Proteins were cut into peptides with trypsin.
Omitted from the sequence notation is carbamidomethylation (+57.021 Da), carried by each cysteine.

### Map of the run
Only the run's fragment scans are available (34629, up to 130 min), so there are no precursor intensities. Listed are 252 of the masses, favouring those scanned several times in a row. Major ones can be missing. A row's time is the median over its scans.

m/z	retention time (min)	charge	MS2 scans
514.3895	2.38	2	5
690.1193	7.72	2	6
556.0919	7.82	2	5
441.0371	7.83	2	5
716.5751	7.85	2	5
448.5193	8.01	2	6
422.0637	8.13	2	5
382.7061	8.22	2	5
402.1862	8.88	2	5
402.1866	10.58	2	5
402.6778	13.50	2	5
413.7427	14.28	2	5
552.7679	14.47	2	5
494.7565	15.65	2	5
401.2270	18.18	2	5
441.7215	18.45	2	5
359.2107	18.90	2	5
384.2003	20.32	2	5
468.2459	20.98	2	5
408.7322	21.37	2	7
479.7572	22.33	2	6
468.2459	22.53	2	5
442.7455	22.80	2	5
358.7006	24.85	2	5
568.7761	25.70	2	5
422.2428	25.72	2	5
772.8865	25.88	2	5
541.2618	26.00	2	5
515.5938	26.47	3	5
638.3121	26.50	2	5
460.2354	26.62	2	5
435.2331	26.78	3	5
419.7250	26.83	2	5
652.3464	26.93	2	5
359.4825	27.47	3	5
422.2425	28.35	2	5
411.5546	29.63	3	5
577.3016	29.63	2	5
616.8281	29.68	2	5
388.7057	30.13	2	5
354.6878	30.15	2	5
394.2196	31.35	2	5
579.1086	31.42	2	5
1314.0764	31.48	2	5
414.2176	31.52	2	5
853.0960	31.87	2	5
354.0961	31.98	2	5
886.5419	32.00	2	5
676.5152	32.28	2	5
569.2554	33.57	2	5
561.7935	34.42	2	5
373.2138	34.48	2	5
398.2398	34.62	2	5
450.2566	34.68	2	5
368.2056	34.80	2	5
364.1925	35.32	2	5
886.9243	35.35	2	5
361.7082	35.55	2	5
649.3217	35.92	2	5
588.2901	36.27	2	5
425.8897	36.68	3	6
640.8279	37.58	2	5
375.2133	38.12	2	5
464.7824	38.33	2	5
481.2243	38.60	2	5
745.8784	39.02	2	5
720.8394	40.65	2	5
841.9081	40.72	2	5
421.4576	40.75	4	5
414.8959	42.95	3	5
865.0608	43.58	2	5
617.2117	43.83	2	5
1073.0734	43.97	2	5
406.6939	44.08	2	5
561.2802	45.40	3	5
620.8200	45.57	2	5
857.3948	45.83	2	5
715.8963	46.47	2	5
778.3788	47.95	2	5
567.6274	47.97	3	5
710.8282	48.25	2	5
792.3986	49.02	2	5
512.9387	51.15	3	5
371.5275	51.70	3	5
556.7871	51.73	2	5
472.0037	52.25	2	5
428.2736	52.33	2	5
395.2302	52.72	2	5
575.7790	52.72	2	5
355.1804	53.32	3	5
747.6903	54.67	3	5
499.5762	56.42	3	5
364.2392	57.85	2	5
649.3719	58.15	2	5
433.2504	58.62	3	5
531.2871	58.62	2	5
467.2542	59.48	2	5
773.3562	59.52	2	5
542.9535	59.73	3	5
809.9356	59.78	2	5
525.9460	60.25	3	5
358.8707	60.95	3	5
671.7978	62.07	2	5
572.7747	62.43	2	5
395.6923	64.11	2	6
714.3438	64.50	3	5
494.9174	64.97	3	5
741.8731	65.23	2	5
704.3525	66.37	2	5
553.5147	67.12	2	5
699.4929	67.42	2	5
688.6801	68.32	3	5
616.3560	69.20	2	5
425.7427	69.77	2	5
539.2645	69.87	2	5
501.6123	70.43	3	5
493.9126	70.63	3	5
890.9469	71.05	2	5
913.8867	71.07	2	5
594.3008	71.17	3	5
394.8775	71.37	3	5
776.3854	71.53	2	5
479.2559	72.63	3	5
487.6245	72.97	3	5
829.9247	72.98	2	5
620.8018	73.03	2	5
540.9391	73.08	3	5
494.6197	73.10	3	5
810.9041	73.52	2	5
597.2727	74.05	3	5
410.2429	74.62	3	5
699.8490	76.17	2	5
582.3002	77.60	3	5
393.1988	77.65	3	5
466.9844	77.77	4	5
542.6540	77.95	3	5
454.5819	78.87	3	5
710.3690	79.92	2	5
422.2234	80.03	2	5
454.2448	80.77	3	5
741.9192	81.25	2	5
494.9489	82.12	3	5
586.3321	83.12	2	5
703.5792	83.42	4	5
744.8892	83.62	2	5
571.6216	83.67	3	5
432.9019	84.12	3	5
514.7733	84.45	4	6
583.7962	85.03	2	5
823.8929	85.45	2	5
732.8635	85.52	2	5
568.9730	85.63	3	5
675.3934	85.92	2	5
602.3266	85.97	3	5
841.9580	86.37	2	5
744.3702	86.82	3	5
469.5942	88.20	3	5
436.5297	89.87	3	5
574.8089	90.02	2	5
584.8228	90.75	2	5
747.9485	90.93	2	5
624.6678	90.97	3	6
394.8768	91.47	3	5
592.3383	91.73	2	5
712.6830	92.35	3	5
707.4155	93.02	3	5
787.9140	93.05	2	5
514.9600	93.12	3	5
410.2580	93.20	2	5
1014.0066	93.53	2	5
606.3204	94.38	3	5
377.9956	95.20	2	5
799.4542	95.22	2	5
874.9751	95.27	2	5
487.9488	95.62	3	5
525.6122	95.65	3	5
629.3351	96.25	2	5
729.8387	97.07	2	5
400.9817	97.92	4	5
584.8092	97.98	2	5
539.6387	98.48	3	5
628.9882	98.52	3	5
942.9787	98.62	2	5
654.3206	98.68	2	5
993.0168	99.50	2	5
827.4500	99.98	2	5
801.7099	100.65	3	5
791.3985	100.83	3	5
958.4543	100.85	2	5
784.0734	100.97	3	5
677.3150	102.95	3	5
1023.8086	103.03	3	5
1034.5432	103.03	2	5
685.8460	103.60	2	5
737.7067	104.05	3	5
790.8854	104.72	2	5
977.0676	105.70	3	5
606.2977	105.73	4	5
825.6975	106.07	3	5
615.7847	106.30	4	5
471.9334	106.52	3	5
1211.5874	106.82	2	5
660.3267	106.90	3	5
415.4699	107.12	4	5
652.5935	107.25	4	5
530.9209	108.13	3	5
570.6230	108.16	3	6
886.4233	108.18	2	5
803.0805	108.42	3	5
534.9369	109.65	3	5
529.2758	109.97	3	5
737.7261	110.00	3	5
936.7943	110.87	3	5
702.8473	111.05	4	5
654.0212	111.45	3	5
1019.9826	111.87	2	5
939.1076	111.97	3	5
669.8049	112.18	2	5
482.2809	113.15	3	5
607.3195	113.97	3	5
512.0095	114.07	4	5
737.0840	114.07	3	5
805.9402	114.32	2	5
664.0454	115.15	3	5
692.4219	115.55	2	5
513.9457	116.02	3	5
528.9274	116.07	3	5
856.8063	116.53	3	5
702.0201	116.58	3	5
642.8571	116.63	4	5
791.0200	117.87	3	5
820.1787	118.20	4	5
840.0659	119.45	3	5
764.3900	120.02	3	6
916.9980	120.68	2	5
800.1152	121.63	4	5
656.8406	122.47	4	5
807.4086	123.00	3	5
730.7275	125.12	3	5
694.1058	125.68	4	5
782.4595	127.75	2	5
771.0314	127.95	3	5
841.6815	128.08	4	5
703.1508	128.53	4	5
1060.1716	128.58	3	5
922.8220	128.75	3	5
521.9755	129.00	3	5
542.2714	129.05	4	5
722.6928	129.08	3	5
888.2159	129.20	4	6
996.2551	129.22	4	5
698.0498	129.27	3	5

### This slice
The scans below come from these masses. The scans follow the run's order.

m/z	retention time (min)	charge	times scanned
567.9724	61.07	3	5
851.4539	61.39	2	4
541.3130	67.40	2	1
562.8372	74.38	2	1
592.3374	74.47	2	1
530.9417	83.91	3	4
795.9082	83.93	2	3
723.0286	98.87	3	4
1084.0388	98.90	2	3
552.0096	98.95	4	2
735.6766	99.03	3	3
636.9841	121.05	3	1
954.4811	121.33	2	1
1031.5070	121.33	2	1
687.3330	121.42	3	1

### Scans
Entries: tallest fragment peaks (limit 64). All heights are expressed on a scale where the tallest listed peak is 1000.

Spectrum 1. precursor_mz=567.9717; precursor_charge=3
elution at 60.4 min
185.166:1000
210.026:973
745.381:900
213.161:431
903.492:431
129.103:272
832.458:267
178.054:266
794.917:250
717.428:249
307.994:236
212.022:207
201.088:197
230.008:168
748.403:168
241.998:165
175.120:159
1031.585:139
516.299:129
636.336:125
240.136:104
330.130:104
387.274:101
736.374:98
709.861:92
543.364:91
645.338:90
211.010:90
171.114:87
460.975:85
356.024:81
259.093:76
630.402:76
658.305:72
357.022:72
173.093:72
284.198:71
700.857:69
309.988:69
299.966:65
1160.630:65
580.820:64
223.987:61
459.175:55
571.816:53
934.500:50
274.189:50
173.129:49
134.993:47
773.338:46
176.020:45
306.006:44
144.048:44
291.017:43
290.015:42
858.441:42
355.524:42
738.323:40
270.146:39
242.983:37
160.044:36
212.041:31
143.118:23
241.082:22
Call: IVAEEEKADSSGVIVR
ID confidence: 99%
Assigned peaks:
185.17,a2
745.38,y14(2+)
213.16,b2
903.49,y9
832.46,y8
794.92,y15(2+)
717.43,y7
201.09,internal-AE
175.12,y1
1031.59,y10
516.30,y10(2+)
636.34,y12-H2O(2+)
330.13,internal-AEE
387.27,y3
736.37,y14-H2O(2+)
709.86,y13(2+)
543.36,y5
645.34,y12(2+)
171.11,internal-VA
259.09,internal-EE
630.40,y6
173.09,internal-AE-CO
284.20,b3
700.86,y13-H2O(2+)
1160.63,y11
580.82,y11(2+)
459.18,internal-AEEE
571.82,y11-H2O(2+)
274.19,y2
143.12,internal-VA-CO
241.08,internal-EE-H2O

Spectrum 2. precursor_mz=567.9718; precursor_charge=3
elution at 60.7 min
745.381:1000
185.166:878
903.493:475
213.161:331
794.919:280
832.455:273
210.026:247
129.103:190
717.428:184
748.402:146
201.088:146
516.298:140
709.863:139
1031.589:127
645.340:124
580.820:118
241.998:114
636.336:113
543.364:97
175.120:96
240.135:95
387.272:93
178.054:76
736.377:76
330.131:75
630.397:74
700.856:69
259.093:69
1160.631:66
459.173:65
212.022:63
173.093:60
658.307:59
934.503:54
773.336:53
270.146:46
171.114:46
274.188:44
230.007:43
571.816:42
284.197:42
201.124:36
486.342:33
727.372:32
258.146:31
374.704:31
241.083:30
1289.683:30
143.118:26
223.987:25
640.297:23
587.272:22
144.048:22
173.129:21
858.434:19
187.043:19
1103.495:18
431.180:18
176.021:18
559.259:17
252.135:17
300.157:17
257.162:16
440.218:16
Same precursor as scan 1 and at about the same time. The peaks in common include that scan's y10, y10(2+), y11, y11(2+), y12(2+), y13(2+), y14(2+) and y15(2+).
Call: IVAEEEKADSSGVIVR
ID confidence: 99%
Assigned peaks:
745.38,y14(2+)
185.17,a2
903.49,y9
213.16,b2
794.92,y15(2+)
832.46,y8
717.43,y7
201.09,internal-AE
516.30,y10(2+)
709.86,y13(2+)
1031.59,y10
645.34,y12(2+)
580.82,y11(2+)
636.34,y12-H2O(2+)
543.36,y5
175.12,y1
240.14,internal-EK-H2O
387.27,y3
736.38,y14-H2O(2+)
330.13,internal-AEE
630.40,y6
700.86,y13-H2O(2+)
259.09,internal-EE
1160.63,y11
459.17,internal-AEEE
173.09,internal-AE-CO
171.11,internal-VA
274.19,y2
571.82,y11-H2O(2+)
284.20,b3
486.34,y4
258.15,internal-EK
241.08,internal-EE-H2O
1289.68,y12
143.12,internal-VA-CO
300.16,internal-VAE
257.16,y2-NH3

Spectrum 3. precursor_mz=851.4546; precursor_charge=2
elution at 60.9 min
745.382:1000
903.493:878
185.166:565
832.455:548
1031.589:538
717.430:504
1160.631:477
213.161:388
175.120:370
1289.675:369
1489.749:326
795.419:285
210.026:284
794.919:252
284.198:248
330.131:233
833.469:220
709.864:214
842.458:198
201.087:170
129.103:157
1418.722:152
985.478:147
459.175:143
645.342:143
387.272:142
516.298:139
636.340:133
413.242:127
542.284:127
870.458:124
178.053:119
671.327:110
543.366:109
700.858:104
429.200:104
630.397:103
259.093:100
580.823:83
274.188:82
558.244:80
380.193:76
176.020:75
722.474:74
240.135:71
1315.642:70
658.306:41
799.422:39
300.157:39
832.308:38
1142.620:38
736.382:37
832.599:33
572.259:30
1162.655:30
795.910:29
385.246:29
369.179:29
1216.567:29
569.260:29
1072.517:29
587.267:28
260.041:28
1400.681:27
The same neutral mass as scan 2, at another charge and at about the same time. The peaks in common include that scan's y10(2+), y11, y11(2+), y12, y12(2+), y13(2+), y14(2+) and y15(2+).
Call: IVAEEEKADSSGVIVR
ID confidence: 99%
Assigned peaks:
745.38,y14(2+)
903.49,y9
185.17,a2
832.46,y8
1031.59,y10
717.43,y7
1160.63,y11
213.16,b2
175.12,y1
1289.68,y12
1489.75,y14
795.42,y15(2+) M+1
794.92,y15(2+)
284.20,b3
330.13,internal-AEE
709.86,y13(2+)
842.46,precursor-H2O(2+)
201.09,internal-AE
1418.72,y13
985.48,b9
459.18,internal-AEEE
645.34,y12(2+)
387.27,y3
516.30,y10(2+)
636.34,y12-H2O(2+)
413.24,b4
542.28,b5
870.46,b8
671.33,b6
543.37,y5
700.86,y13-H2O(2+)
429.20,internal-VAEE
630.40,y6
259.09,internal-EE
580.82,y11(2+)
274.19,y2
1315.64,b13
799.42,b7
300.16,internal-VAE
1142.62,y11-H2O
736.38,y14-H2O(2+)
385.25,a4
1216.57,b12
1072.52,b10

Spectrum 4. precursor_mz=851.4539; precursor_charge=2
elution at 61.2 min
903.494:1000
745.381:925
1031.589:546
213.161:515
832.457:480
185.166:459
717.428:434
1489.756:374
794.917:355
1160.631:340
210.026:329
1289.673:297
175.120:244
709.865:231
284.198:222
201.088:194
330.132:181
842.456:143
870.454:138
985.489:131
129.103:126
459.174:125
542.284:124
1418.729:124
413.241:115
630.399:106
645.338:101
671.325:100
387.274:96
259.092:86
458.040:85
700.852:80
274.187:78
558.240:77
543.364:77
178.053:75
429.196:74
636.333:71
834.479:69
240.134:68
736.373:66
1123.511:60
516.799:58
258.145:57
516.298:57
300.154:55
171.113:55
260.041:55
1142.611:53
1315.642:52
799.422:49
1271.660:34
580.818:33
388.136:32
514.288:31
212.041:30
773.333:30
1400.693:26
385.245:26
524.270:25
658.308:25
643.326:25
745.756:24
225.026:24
Same neutral mass as scan 1, in a different charge state. Recurring here: that scan's y10, y10(2+), y11, y11(2+), y12(2+), y13(2+), y14(2+) and y15(2+).
Call: IVAEEEKADSSGVIVR
ID confidence: 99%
Assigned peaks:
903.49,y9
745.38,y14(2+)
1031.59,y10
213.16,b2
832.46,y8
185.17,a2
717.43,y7
1489.76,y14
794.92,y15(2+)
1160.63,y11
1289.67,y12
175.12,y1
709.87,y13(2+)
284.20,b3
201.09,internal-AE
330.13,internal-AEE
842.46,precursor-H2O(2+)
870.45,b8
985.49,b9
459.17,internal-AEEE
542.28,b5
1418.73,y13
413.24,b4
630.40,y6
645.34,y12(2+)
671.33,b6
387.27,y3
259.09,internal-EE
700.85,y13-H2O(2+)
274.19,y2
543.36,y5
636.33,y12-H2O(2+)
240.13,internal-EK-H2O
736.37,y14-H2O(2+)
516.80,y10(2+) M+1
258.15,internal-EK
516.30,y10(2+)
300.15,internal-VAE
171.11,internal-VA
1142.61,y11-H2O
1315.64,b13
799.42,b7
1271.66,y12-H2O
580.82,y11(2+)
388.14,internal-EEE
514.29,a5
385.25,a4
524.27,b5-H2O

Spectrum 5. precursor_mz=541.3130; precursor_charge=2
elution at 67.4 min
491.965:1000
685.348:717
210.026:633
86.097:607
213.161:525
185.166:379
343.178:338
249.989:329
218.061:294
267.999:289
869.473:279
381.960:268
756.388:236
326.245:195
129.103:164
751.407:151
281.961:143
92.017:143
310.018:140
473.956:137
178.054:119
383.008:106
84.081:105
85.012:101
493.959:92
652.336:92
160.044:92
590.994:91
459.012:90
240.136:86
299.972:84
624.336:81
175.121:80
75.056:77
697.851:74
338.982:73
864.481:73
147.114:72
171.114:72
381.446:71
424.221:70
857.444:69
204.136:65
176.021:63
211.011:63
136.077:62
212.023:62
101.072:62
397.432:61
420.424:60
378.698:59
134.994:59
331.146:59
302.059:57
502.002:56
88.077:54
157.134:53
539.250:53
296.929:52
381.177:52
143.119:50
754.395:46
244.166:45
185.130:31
Call: VLLAPAMNPR
ID confidence: 90%
Assigned peaks:
685.35,y6
86.10,immonium L/I
213.16,b2
185.17,a2
343.18,y6(2+)
869.47,y8
756.39,y7
326.25,b3
240.14,internal-APA
175.12,y1
378.70,y7(2+)
Likely interfering peptide: GCIVIDGYGK (2+, m/z 541.27): y1 147.11, y2 204.14, b2 218.06, b3 331.15, y4 424.22, y5 539.25, y6 652.34, y7 751.41

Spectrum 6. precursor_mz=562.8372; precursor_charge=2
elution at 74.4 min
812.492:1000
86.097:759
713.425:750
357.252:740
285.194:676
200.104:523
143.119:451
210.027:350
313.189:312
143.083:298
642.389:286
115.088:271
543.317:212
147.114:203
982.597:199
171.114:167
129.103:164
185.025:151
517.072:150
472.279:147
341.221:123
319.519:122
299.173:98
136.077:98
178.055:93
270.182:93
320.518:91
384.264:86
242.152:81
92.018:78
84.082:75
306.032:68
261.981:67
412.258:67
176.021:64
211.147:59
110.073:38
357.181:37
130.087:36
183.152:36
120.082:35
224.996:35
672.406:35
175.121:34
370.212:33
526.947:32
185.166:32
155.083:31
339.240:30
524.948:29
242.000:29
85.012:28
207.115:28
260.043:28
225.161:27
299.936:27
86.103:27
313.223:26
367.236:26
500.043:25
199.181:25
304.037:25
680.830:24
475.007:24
Call: AAGIVAVADPIK
ID confidence: 99%
Assigned peaks:
812.49,y8
86.10,immonium L/I
713.43,y7
357.25,y3
285.19,a4
200.10,b3
143.12,internal-GI-CO
313.19,b4
143.08,b2
642.39,y6
115.09,a2
543.32,y5
147.11,y1
982.60,y10
171.11,internal-GI
129.10,y1-H2O
472.28,y4
341.22,internal-AGIV
270.18,internal-GIV
384.26,a5
242.15,internal-AGI
84.08,immonium K-NH3
412.26,b5
211.15,internal-PI
357.18,internal-AVAD
130.09,y1-NH3
183.15,internal-PI-CO
339.24,y3-H2O

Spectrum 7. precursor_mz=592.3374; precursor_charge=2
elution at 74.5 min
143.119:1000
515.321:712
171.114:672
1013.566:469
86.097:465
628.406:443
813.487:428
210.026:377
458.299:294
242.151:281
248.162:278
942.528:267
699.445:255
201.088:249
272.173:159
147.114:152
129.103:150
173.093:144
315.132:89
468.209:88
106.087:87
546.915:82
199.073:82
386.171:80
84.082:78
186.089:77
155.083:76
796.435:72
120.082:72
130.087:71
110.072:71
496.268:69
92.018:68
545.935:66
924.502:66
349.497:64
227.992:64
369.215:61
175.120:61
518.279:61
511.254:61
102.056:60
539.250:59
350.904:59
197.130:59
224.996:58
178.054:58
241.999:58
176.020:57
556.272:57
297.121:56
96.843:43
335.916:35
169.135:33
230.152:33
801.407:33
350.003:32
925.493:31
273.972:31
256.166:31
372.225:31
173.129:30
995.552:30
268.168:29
Call: GIAENALGPITK
ID confidence: 99%
Assigned peaks:
143.12,a2
515.32,y5
171.11,b2
1013.57,y10
86.10,immonium L/I
628.41,y6
813.49,y8
458.30,y4
242.15,b3
248.16,y2
942.53,y9
699.45,y7
201.09,internal-AE
147.11,y1
129.10,y1-H2O
173.09,internal-AE-CO
315.13,internal-AEN
468.21,b5-NH3
386.17,internal-AENA
84.08,immonium K-NH3
186.09,internal-NA
155.08,internal-GP
130.09,y1-NH3
369.22,internal-GPIT
102.06,immonium E
539.25,b6-NH3
556.27,b6
297.12,internal-AEN-H2O
230.15,y2-H2O
995.55,y10-H2O
268.17,internal-LGP

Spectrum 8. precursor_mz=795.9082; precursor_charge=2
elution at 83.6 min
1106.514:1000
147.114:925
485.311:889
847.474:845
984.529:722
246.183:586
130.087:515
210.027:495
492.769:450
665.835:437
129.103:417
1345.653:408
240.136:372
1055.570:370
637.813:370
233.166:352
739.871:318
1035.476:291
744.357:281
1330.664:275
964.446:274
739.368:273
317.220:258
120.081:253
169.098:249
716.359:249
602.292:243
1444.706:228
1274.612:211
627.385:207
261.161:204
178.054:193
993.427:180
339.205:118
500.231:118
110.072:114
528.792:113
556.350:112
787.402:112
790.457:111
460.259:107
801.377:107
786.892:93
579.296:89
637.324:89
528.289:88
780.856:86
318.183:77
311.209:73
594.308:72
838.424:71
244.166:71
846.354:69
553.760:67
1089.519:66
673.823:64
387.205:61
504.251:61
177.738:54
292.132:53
Call: LFGSMAHGYAAPAAVK
ID confidence: 99%
Assigned peaks:
1106.51,b11
147.11,y1
485.31,y5
847.47,y9
984.53,y10
246.18,y2
130.09,y1-NH3
492.77,y10(2+)
665.84,y14(2+)
129.10,y1-H2O
1345.65,b14
240.14,internal-AAP
1055.57,y11
637.81,b13(2+)
233.17,a2
739.87,y15(2+) M+1
1035.48,b10
744.36,b7
1330.66,y14
964.45,b9
739.37,y15(2+)
317.22,y3
120.08,immonium F
169.10,internal-AP
716.36,a7
602.29,b12(2+)
1444.71,b15
1274.61,b13
627.39,y7
261.16,b2
339.21,internal-PAAV
110.07,immonium H
528.79,y11(2+) M+1
556.35,y6
787.40,precursor-NH3(2+)
790.46,y8
801.38,b8
637.32,y13(2+)
528.29,y11(2+)
318.18,b3
553.76,b11(2+)
387.21,b4-H2O
292.13,internal-FGS

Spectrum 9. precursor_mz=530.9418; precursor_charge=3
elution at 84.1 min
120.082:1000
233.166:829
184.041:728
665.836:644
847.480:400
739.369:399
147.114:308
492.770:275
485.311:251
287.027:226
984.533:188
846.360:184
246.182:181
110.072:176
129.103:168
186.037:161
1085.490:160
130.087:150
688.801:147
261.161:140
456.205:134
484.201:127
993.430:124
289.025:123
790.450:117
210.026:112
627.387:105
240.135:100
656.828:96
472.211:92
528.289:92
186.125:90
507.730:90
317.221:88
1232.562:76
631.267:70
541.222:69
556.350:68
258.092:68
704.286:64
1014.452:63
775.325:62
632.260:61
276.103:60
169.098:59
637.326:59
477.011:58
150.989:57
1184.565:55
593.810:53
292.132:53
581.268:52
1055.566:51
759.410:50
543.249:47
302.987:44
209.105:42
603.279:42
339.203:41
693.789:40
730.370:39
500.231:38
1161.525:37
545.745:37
Same neutral mass as scan 8, in a different charge state. Shared peaks include that scan's y9, y10, y10(2+), y11, y11(2+), y13(2+), y14(2+) and y15(2+).
Call: LFGSMAHGYAAPAAVK
ID confidence: 99%
Assigned peaks:
120.08,immonium F
233.17,a2
665.84,y14(2+)
847.48,y9
739.37,y15(2+)
147.11,y1
492.77,y10(2+)
485.31,y5
984.53,y10
246.18,y2
110.07,immonium H
129.10,y1-H2O
130.09,y1-NH3
261.16,b2
790.45,y8
627.39,y7
240.14,internal-AAP
656.83,y14-H2O(2+)
528.29,y11(2+)
317.22,y3
556.35,y6
258.09,internal-GSM-H2O
276.10,internal-GSM
169.10,internal-AP
637.33,y13(2+)
593.81,y12(2+)
292.13,internal-FGS
1055.57,y11
209.11,internal-AH
339.20,internal-PAAV
730.37,y15-H2O(2+)

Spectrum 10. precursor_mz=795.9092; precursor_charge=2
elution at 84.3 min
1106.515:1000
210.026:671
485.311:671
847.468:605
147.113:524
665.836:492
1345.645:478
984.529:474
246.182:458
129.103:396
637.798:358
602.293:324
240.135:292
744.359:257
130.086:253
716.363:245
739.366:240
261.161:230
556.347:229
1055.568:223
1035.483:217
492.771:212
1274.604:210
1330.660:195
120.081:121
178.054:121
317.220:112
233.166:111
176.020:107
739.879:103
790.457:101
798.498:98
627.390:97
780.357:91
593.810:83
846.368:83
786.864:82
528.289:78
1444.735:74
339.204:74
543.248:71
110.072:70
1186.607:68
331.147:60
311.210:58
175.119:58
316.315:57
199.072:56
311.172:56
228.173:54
The same neutral mass as scan 9, in a different charge state and at about the same time. Recurring here: scan 9's y9, y10, y10(2+), y11, y11(2+), y12(2+), y14(2+) and y15(2+).
Call: LFGSMAHGYAAPAAVK
ID confidence: 99%
Assigned peaks:
1106.52,b11
485.31,y5
847.47,y9
147.11,y1
665.84,y14(2+)
1345.65,b14
984.53,y10
246.18,y2
129.10,y1-H2O
637.80,b13(2+)
602.29,b12(2+)
240.14,internal-AAP
744.36,b7
130.09,y1-NH3
716.36,a7
739.37,y15(2+)
261.16,b2
556.35,y6
1055.57,y11
1035.48,b10
492.77,y10(2+)
1274.60,b13
1330.66,y14
120.08,immonium F
317.22,y3
233.17,a2
790.46,y8
627.39,y7
593.81,y12(2+)
528.29,y11(2+)
1444.74,b15
339.20,internal-PAAV
110.07,immonium H
1186.61,y12
311.17,internal-AAPA
228.17,y2-H2O

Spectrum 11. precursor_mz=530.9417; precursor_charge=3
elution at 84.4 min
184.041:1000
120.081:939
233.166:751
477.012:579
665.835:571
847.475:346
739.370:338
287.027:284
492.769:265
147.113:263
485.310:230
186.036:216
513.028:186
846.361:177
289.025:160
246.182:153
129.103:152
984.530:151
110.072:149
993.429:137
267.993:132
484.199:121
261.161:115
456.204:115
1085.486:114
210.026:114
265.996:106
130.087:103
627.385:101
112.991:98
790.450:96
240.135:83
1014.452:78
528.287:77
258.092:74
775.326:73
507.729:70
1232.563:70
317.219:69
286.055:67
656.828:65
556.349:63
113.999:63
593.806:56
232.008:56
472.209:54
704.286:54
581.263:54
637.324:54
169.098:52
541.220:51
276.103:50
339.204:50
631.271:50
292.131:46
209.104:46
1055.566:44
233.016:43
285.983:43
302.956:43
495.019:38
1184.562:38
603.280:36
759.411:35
The same precursor as scan 9 and at about the same time. Recurring here: that scan's y10, y10(2+), y11, y11(2+), y12(2+), y13(2+), y14(2+) and y15(2+).
Call: LFGSMAHGYAAPAAVK
ID confidence: 99%
Assigned peaks:
120.08,immonium F
233.17,a2
665.84,y14(2+)
847.48,y9
739.37,y15(2+)
492.77,y10(2+)
147.11,y1
485.31,y5
246.18,y2
129.10,y1-H2O
984.53,y10
110.07,immonium H
261.16,b2
130.09,y1-NH3
627.39,y7
790.45,y8
240.14,internal-AAP
528.29,y11(2+)
258.09,internal-GSM-H2O
317.22,y3
656.83,y14-H2O(2+)
556.35,y6
593.81,y12(2+)
637.32,y13(2+)
169.10,internal-AP
276.10,internal-GSM
339.20,internal-PAAV
292.13,internal-FGS
209.10,internal-AH
1055.57,y11

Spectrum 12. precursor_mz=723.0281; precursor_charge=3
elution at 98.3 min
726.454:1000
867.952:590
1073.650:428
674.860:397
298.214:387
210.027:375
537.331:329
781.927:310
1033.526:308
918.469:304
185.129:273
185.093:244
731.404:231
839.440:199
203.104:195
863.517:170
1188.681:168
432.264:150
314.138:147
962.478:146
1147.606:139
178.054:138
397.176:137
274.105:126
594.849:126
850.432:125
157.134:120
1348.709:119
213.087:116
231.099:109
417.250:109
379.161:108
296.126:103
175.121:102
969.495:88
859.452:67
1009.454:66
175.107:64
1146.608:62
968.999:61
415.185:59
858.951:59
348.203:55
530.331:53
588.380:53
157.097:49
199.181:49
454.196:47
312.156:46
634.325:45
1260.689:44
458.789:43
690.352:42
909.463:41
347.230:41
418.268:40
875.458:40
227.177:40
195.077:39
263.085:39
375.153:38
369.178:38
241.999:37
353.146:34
Call: ETTTGDTLCDPLHPVILER
ID confidence: 99%
Assigned peaks:
726.45,y6
867.95,y15(2+)
1073.65,y9
674.86,y11(2+)
537.33,y9(2+)
781.93,y13(2+)
918.47,y16(2+)
731.40,y12(2+)
839.44,y14(2+)
203.10,a2
863.52,y7
1188.68,y10
432.26,y7(2+)
314.14,b3-H2O
274.11,internal-TGD
594.85,y10(2+)
1348.71,y11
213.09,b2-H2O
231.10,b2
417.25,y3
175.12,y1
969.50,y17(2+) M+1
859.45,y15-H2O(2+) M+1
969.00,y17(2+)
415.19,b4-H2O
858.95,y15-H2O(2+)
348.20,internal-PLH
530.33,y4
199.18,internal-IL-CO
909.46,y16-H2O(2+)
227.18,internal-IL
375.15,internal-TTGD
Likely interfering peptide: ALLIASDGDGLALSK (2+, m/z 722.41): b2 185.13, b3 298.21, y3 347.23, y4 418.27, y9 875.46, y11 1033.53, y12 1146.61

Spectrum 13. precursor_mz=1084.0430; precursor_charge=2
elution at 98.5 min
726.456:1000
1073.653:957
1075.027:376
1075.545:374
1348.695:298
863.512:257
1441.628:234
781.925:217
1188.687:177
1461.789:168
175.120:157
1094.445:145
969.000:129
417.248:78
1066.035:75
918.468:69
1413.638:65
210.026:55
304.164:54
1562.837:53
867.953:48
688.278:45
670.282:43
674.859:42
Same neutral mass as scan 12, at another charge and at about the same time. Shared peaks include scan 12's y9, y10, y11, y11(2+), y13(2+), y15(2+), y16(2+) and y17(2+).
Call: ETTTGDTLCDPLHPVILER
ID confidence: 99%
Assigned peaks:
726.46,y6
1073.65,y9
1075.03,precursor-H2O(2+)
1348.70,y11
863.51,y7
1441.63,b13
781.93,y13(2+)
1188.69,y10
1461.79,y12
175.12,y1
1094.45,b10
969.00,y17(2+)
417.25,y3
918.47,y16(2+)
1413.64,a13
304.16,y2
1562.84,y13
867.95,y15(2+)
688.28,b7-H2O
674.86,y11(2+)

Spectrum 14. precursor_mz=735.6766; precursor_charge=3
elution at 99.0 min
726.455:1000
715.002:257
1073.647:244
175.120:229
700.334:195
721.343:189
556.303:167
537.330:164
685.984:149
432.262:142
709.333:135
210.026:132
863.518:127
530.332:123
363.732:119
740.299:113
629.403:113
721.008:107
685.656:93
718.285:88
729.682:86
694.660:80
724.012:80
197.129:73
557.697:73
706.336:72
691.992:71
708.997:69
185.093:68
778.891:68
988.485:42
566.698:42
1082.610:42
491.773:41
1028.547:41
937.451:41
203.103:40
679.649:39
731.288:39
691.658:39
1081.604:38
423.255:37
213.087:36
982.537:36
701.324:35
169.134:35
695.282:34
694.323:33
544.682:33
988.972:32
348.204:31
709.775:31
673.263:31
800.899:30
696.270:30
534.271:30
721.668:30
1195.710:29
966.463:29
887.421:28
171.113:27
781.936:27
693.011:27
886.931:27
Relative to scan 13, this peptide measures about 37.94 Da heavier. The peaks in common include scan 13's y1, y6, y7 and y9. Shifted by that mass, divided by the ion's charge: that scan's y13(2+) to 800.90, y15(2+) to 886.93, y16(2+) to 937.45.
Call: ETTTGDTLCDPLHPVILER, carrying a calcium ion in place of two protons (+37.947 Da) at an undetermined site
ID confidence: 90%
Assigned peaks:
726.46,y6
1073.65,y9
175.12,y1
537.33,y9(2+)
432.26,y7(2+)
863.52,y7
530.33,y4
363.73,y6(2+)
740.30,b13(2+)
629.40,y5
729.68,precursor-H2O(3+)
197.13,internal-PV
937.45,y16(2+)
203.10,a2
731.29,b13-H2O(2+)
423.26,y7-H2O(2+)
213.09,b2-H2O
169.13,internal-PV-CO
348.20,internal-PLH
800.90,y13(2+)
886.93,y15(2+)

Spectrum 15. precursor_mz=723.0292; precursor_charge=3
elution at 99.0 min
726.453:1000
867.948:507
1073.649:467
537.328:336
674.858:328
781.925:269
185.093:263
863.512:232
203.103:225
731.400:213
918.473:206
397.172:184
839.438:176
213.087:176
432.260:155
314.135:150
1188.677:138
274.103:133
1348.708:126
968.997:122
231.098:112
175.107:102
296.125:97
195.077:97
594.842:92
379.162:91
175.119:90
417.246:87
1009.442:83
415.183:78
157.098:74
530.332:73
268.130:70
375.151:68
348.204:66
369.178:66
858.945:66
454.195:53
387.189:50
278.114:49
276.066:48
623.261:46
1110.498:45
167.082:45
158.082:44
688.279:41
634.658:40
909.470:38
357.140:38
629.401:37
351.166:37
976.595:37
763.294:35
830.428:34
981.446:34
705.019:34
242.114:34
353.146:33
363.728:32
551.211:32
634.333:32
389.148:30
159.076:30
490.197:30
The same precursor as scan 12. The peaks in common include scan 12's y11, y11(2+), y12(2+), y13(2+), y14(2+), y15(2+), y16(2+) and y17(2+).
Call: ETTTGDTLCDPLHPVILER
ID confidence: 99%
Assigned peaks:
726.45,y6
867.95,y15(2+)
1073.65,y9
537.33,y9(2+)
674.86,y11(2+)
781.93,y13(2+)
863.51,y7
203.10,a2
731.40,y12(2+)
918.47,y16(2+)
839.44,y14(2+)
213.09,b2-H2O
432.26,y7(2+)
314.14,b3-H2O
1188.68,y10
274.10,internal-TGD
1348.71,y11
969.00,y17(2+)
231.10,b2
594.84,y10(2+)
175.12,y1
417.25,y3
415.18,b4-H2O
530.33,y4
375.15,internal-TTGD
348.20,internal-PLH
858.95,y15-H2O(2+)
387.19,internal-GDTL
276.07,internal-CD
688.28,b7-H2O
909.47,y16-H2O(2+)
629.40,y5
976.60,y8
830.43,y14-H2O(2+)
363.73,y6(2+)
389.15,internal-LCD
159.08,internal-TG
490.20,internal-DTLC

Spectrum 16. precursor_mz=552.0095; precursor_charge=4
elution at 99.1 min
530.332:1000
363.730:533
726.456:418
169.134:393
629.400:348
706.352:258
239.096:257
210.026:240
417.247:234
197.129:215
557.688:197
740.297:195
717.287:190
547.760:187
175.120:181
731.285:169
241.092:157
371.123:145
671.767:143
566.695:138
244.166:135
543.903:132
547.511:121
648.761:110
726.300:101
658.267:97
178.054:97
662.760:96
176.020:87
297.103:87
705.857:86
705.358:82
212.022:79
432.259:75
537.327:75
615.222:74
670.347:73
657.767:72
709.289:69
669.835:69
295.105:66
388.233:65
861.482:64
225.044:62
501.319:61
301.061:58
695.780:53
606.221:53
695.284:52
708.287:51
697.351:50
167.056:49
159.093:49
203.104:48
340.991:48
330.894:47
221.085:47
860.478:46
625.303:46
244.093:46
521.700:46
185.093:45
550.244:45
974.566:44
Call: ETTTGDTLCDPLHPVILER with a calcium ion in place of two protons (+37.947 Da) (unlocalised)
ID confidence: 40%
Assigned peaks:
530.33,y4
363.73,y6(2+)
726.46,y6
169.13,internal-PV-CO
629.40,y5
417.25,y3
197.13,internal-PV
740.30,b13(2+)
547.76,precursor-NH3(4+)
175.12,y1
731.29,b13-H2O(2+)
547.51,precursor-H2O(4+)
432.26,y7(2+)
537.33,y9(2+)
203.10,a2
625.30,y16(3+)

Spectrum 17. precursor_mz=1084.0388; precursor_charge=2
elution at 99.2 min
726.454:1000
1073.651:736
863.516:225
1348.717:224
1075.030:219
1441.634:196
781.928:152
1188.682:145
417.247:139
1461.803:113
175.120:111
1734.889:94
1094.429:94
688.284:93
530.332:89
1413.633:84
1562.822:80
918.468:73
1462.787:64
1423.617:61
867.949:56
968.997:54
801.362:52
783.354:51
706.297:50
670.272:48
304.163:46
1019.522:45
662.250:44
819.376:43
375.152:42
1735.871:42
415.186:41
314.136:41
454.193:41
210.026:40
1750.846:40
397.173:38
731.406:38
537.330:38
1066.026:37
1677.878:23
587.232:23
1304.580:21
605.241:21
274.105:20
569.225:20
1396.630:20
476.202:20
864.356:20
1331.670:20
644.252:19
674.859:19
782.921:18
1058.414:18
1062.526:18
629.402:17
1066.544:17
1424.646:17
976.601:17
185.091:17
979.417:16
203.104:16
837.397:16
Same neutral mass as scan 12, in a different charge state. Shared peaks include scan 12's y10, y11, y11(2+), y12(2+), y13(2+), y15(2+), y16(2+) and y17(2+).
Call: ETTTGDTLCDPLHPVILER
ID confidence: 99%
Assigned peaks:
726.45,y6
1073.65,y9
863.52,y7
1348.72,y11
1075.03,precursor-H2O(2+)
1441.63,b13
781.93,y13(2+)
1188.68,y10
417.25,y3
1461.80,y12
175.12,y1
1734.89,y15
1094.43,b10
688.28,b7-H2O
530.33,y4
1413.63,a13
918.47,y16(2+)
1423.62,b13-H2O
867.95,y15(2+)
969.00,y17(2+)
801.36,b8-H2O
706.30,b7
304.16,y2
1019.52,y18(2+)
819.38,b8
375.15,internal-TTGD
415.19,b4-H2O
314.14,b3-H2O
1750.85,b16
731.41,y12(2+)
537.33,y9(2+)
1677.88,y14
587.23,b6-H2O
1304.58,b12
605.24,b6
274.11,internal-TGD
1331.67,y11-NH3
674.86,y11(2+)
629.40,y5
976.60,y8
979.42,b9
203.10,a2

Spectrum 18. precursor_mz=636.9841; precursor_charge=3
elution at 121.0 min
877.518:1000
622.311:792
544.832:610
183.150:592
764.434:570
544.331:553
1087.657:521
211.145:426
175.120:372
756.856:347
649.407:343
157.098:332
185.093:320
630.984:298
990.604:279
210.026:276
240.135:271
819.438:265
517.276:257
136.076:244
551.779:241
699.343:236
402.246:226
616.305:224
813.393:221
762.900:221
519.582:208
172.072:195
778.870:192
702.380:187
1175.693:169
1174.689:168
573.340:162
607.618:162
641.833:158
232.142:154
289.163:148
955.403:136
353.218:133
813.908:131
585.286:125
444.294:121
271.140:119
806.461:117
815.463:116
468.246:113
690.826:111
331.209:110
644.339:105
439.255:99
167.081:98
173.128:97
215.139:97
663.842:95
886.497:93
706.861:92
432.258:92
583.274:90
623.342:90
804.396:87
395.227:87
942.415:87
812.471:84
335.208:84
Call: LGQAMQ[Deamidated]TYEALEELVGR
ID confidence: 55%
Runners-up: LGQ[Deamidated]AMQTYEALEELVGR, 35%
Assigned peaks for the first candidate:
175.12,y1
630.98,precursor-H2O(3+)
136.08,immonium Y
702.38,y6
573.34,y5
232.14,y2
444.29,y4
815.46,y7
331.21,y3
886.50,y8

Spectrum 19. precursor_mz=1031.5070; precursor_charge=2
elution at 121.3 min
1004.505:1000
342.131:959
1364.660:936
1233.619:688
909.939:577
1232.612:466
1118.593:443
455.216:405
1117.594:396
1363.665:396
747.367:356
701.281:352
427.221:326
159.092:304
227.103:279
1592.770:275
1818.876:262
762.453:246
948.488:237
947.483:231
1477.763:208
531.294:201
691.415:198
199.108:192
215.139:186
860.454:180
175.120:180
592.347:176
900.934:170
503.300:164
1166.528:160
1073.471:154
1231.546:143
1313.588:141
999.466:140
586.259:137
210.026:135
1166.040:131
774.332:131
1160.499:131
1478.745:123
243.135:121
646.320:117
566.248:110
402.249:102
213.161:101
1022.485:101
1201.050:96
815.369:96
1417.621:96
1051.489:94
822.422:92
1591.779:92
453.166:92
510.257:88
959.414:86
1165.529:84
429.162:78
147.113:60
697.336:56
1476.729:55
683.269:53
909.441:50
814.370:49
Call: LEPEDIMDLGSITDEQVR with an M+2 precursor
ID confidence: 90%
Assigned peaks:
1004.51,y9
342.13,internal-PED
1364.66,y12 M+1
1233.62,y11 M+1
909.94,y16(2+) M+1
1232.61,y11
1118.59,y10 M+1
455.22,internal-PEDI
1117.59,y10
1363.67,y12
747.37,y6
701.28,internal-PEDIMD
1592.77,y14 M+1
948.49,y8 M+1
947.48,y8
531.29,y4
215.14,a2
860.45,y7
175.12,y1
900.93,y16-NH3(2+)
586.26,internal-PEDIM
243.14,b2
646.32,y5
566.25,b5-H2O
402.25,y3
1591.78,y14
697.34,b6
1476.73,y13
909.44,y16(2+)

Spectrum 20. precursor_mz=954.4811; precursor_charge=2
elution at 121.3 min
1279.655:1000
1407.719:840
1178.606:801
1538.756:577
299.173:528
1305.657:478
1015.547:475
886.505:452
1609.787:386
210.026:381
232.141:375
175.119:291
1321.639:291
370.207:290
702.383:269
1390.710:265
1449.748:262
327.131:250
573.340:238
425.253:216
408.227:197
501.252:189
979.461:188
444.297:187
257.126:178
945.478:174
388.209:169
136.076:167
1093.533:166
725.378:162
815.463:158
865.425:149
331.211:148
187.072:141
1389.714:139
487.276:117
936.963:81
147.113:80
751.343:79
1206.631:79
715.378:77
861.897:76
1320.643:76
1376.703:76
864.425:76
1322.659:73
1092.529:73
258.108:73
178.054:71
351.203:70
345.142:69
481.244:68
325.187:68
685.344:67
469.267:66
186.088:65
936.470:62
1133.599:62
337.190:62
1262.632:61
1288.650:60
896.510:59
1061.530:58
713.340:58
Call: LGQAMQTYEALEELVGR
ID confidence: 99%
Assigned peaks:
1279.66,y11
1407.72,y12
1178.61,y10
1538.76,y13
299.17,b3
1015.55,y9
886.51,y8
1609.79,y14
232.14,y2
175.12,y1
370.21,b4
702.38,y6
1390.71,y12-NH3
573.34,y5
501.25,b5
444.30,y4
257.13,internal-GQA
945.48,precursor-H2O(2+)
136.08,immonium Y
815.46,y7
331.21,y3
1389.71,y12-H2O
685.34,y6-NH3
186.09,internal-GQ
1262.63,y11-NH3
713.34,b7-NH3

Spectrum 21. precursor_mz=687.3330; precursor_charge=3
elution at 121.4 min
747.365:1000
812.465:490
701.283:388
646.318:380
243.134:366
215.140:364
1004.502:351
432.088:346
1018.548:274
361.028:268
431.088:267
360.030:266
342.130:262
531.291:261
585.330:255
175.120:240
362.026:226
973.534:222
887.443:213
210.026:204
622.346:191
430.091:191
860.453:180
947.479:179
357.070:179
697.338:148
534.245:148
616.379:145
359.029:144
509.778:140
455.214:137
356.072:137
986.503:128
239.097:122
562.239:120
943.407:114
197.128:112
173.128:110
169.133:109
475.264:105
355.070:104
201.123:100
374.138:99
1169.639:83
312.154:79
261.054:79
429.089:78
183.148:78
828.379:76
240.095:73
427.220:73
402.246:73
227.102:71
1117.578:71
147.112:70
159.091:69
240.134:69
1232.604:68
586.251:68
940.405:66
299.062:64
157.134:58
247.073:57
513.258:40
Call: LEPEDIMDLGSITDEQVR
ID confidence: 99%
Assigned peaks:
747.37,y6
701.28,internal-PEDIMD
646.32,y5
243.13,b2
215.14,a2
1004.50,y9
342.13,internal-PED
531.29,y4
175.12,y1
860.45,y7
947.48,y8
697.34,b6
455.21,internal-PEDI
986.50,y9-H2O
943.41,b8
828.38,b7
402.25,y3
1117.58,y10
1232.60,y11
586.25,internal-PEDIM

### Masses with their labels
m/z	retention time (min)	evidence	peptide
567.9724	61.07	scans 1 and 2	IVAEEEKADSSGVIVR
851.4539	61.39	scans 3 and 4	IVAEEEKADSSGVIVR
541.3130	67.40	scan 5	VLLAPAMNPR
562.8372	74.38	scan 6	AAGIVAVADPIK
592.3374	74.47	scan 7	GIAENALGPITK
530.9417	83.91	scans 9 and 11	LFGSMAHGYAAPAAVK
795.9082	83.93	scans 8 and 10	LFGSMAHGYAAPAAVK
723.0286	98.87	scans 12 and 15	ETTTGDTLCDPLHPVILER
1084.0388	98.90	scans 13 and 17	ETTTGDTLCDPLHPVILER
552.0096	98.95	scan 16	ETTTGDTLCDPLHPVILER and a calcium ion in place of two protons (+37.947 Da), position not fixed by the fragments (only a guess)
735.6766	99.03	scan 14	ETTTGDTLCDPLHPVILER + a calcium ion in place of two protons (+37.947 Da) (site open)
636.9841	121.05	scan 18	LGQAMQ[Deamidated]TYEALEELVGR (uncertain)
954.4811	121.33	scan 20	LGQAMQTYEALEELVGR
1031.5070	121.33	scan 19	LEPEDIMDLGSITDEQVR with an M+2 precursor
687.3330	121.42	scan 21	LEPEDIMDLGSITDEQVR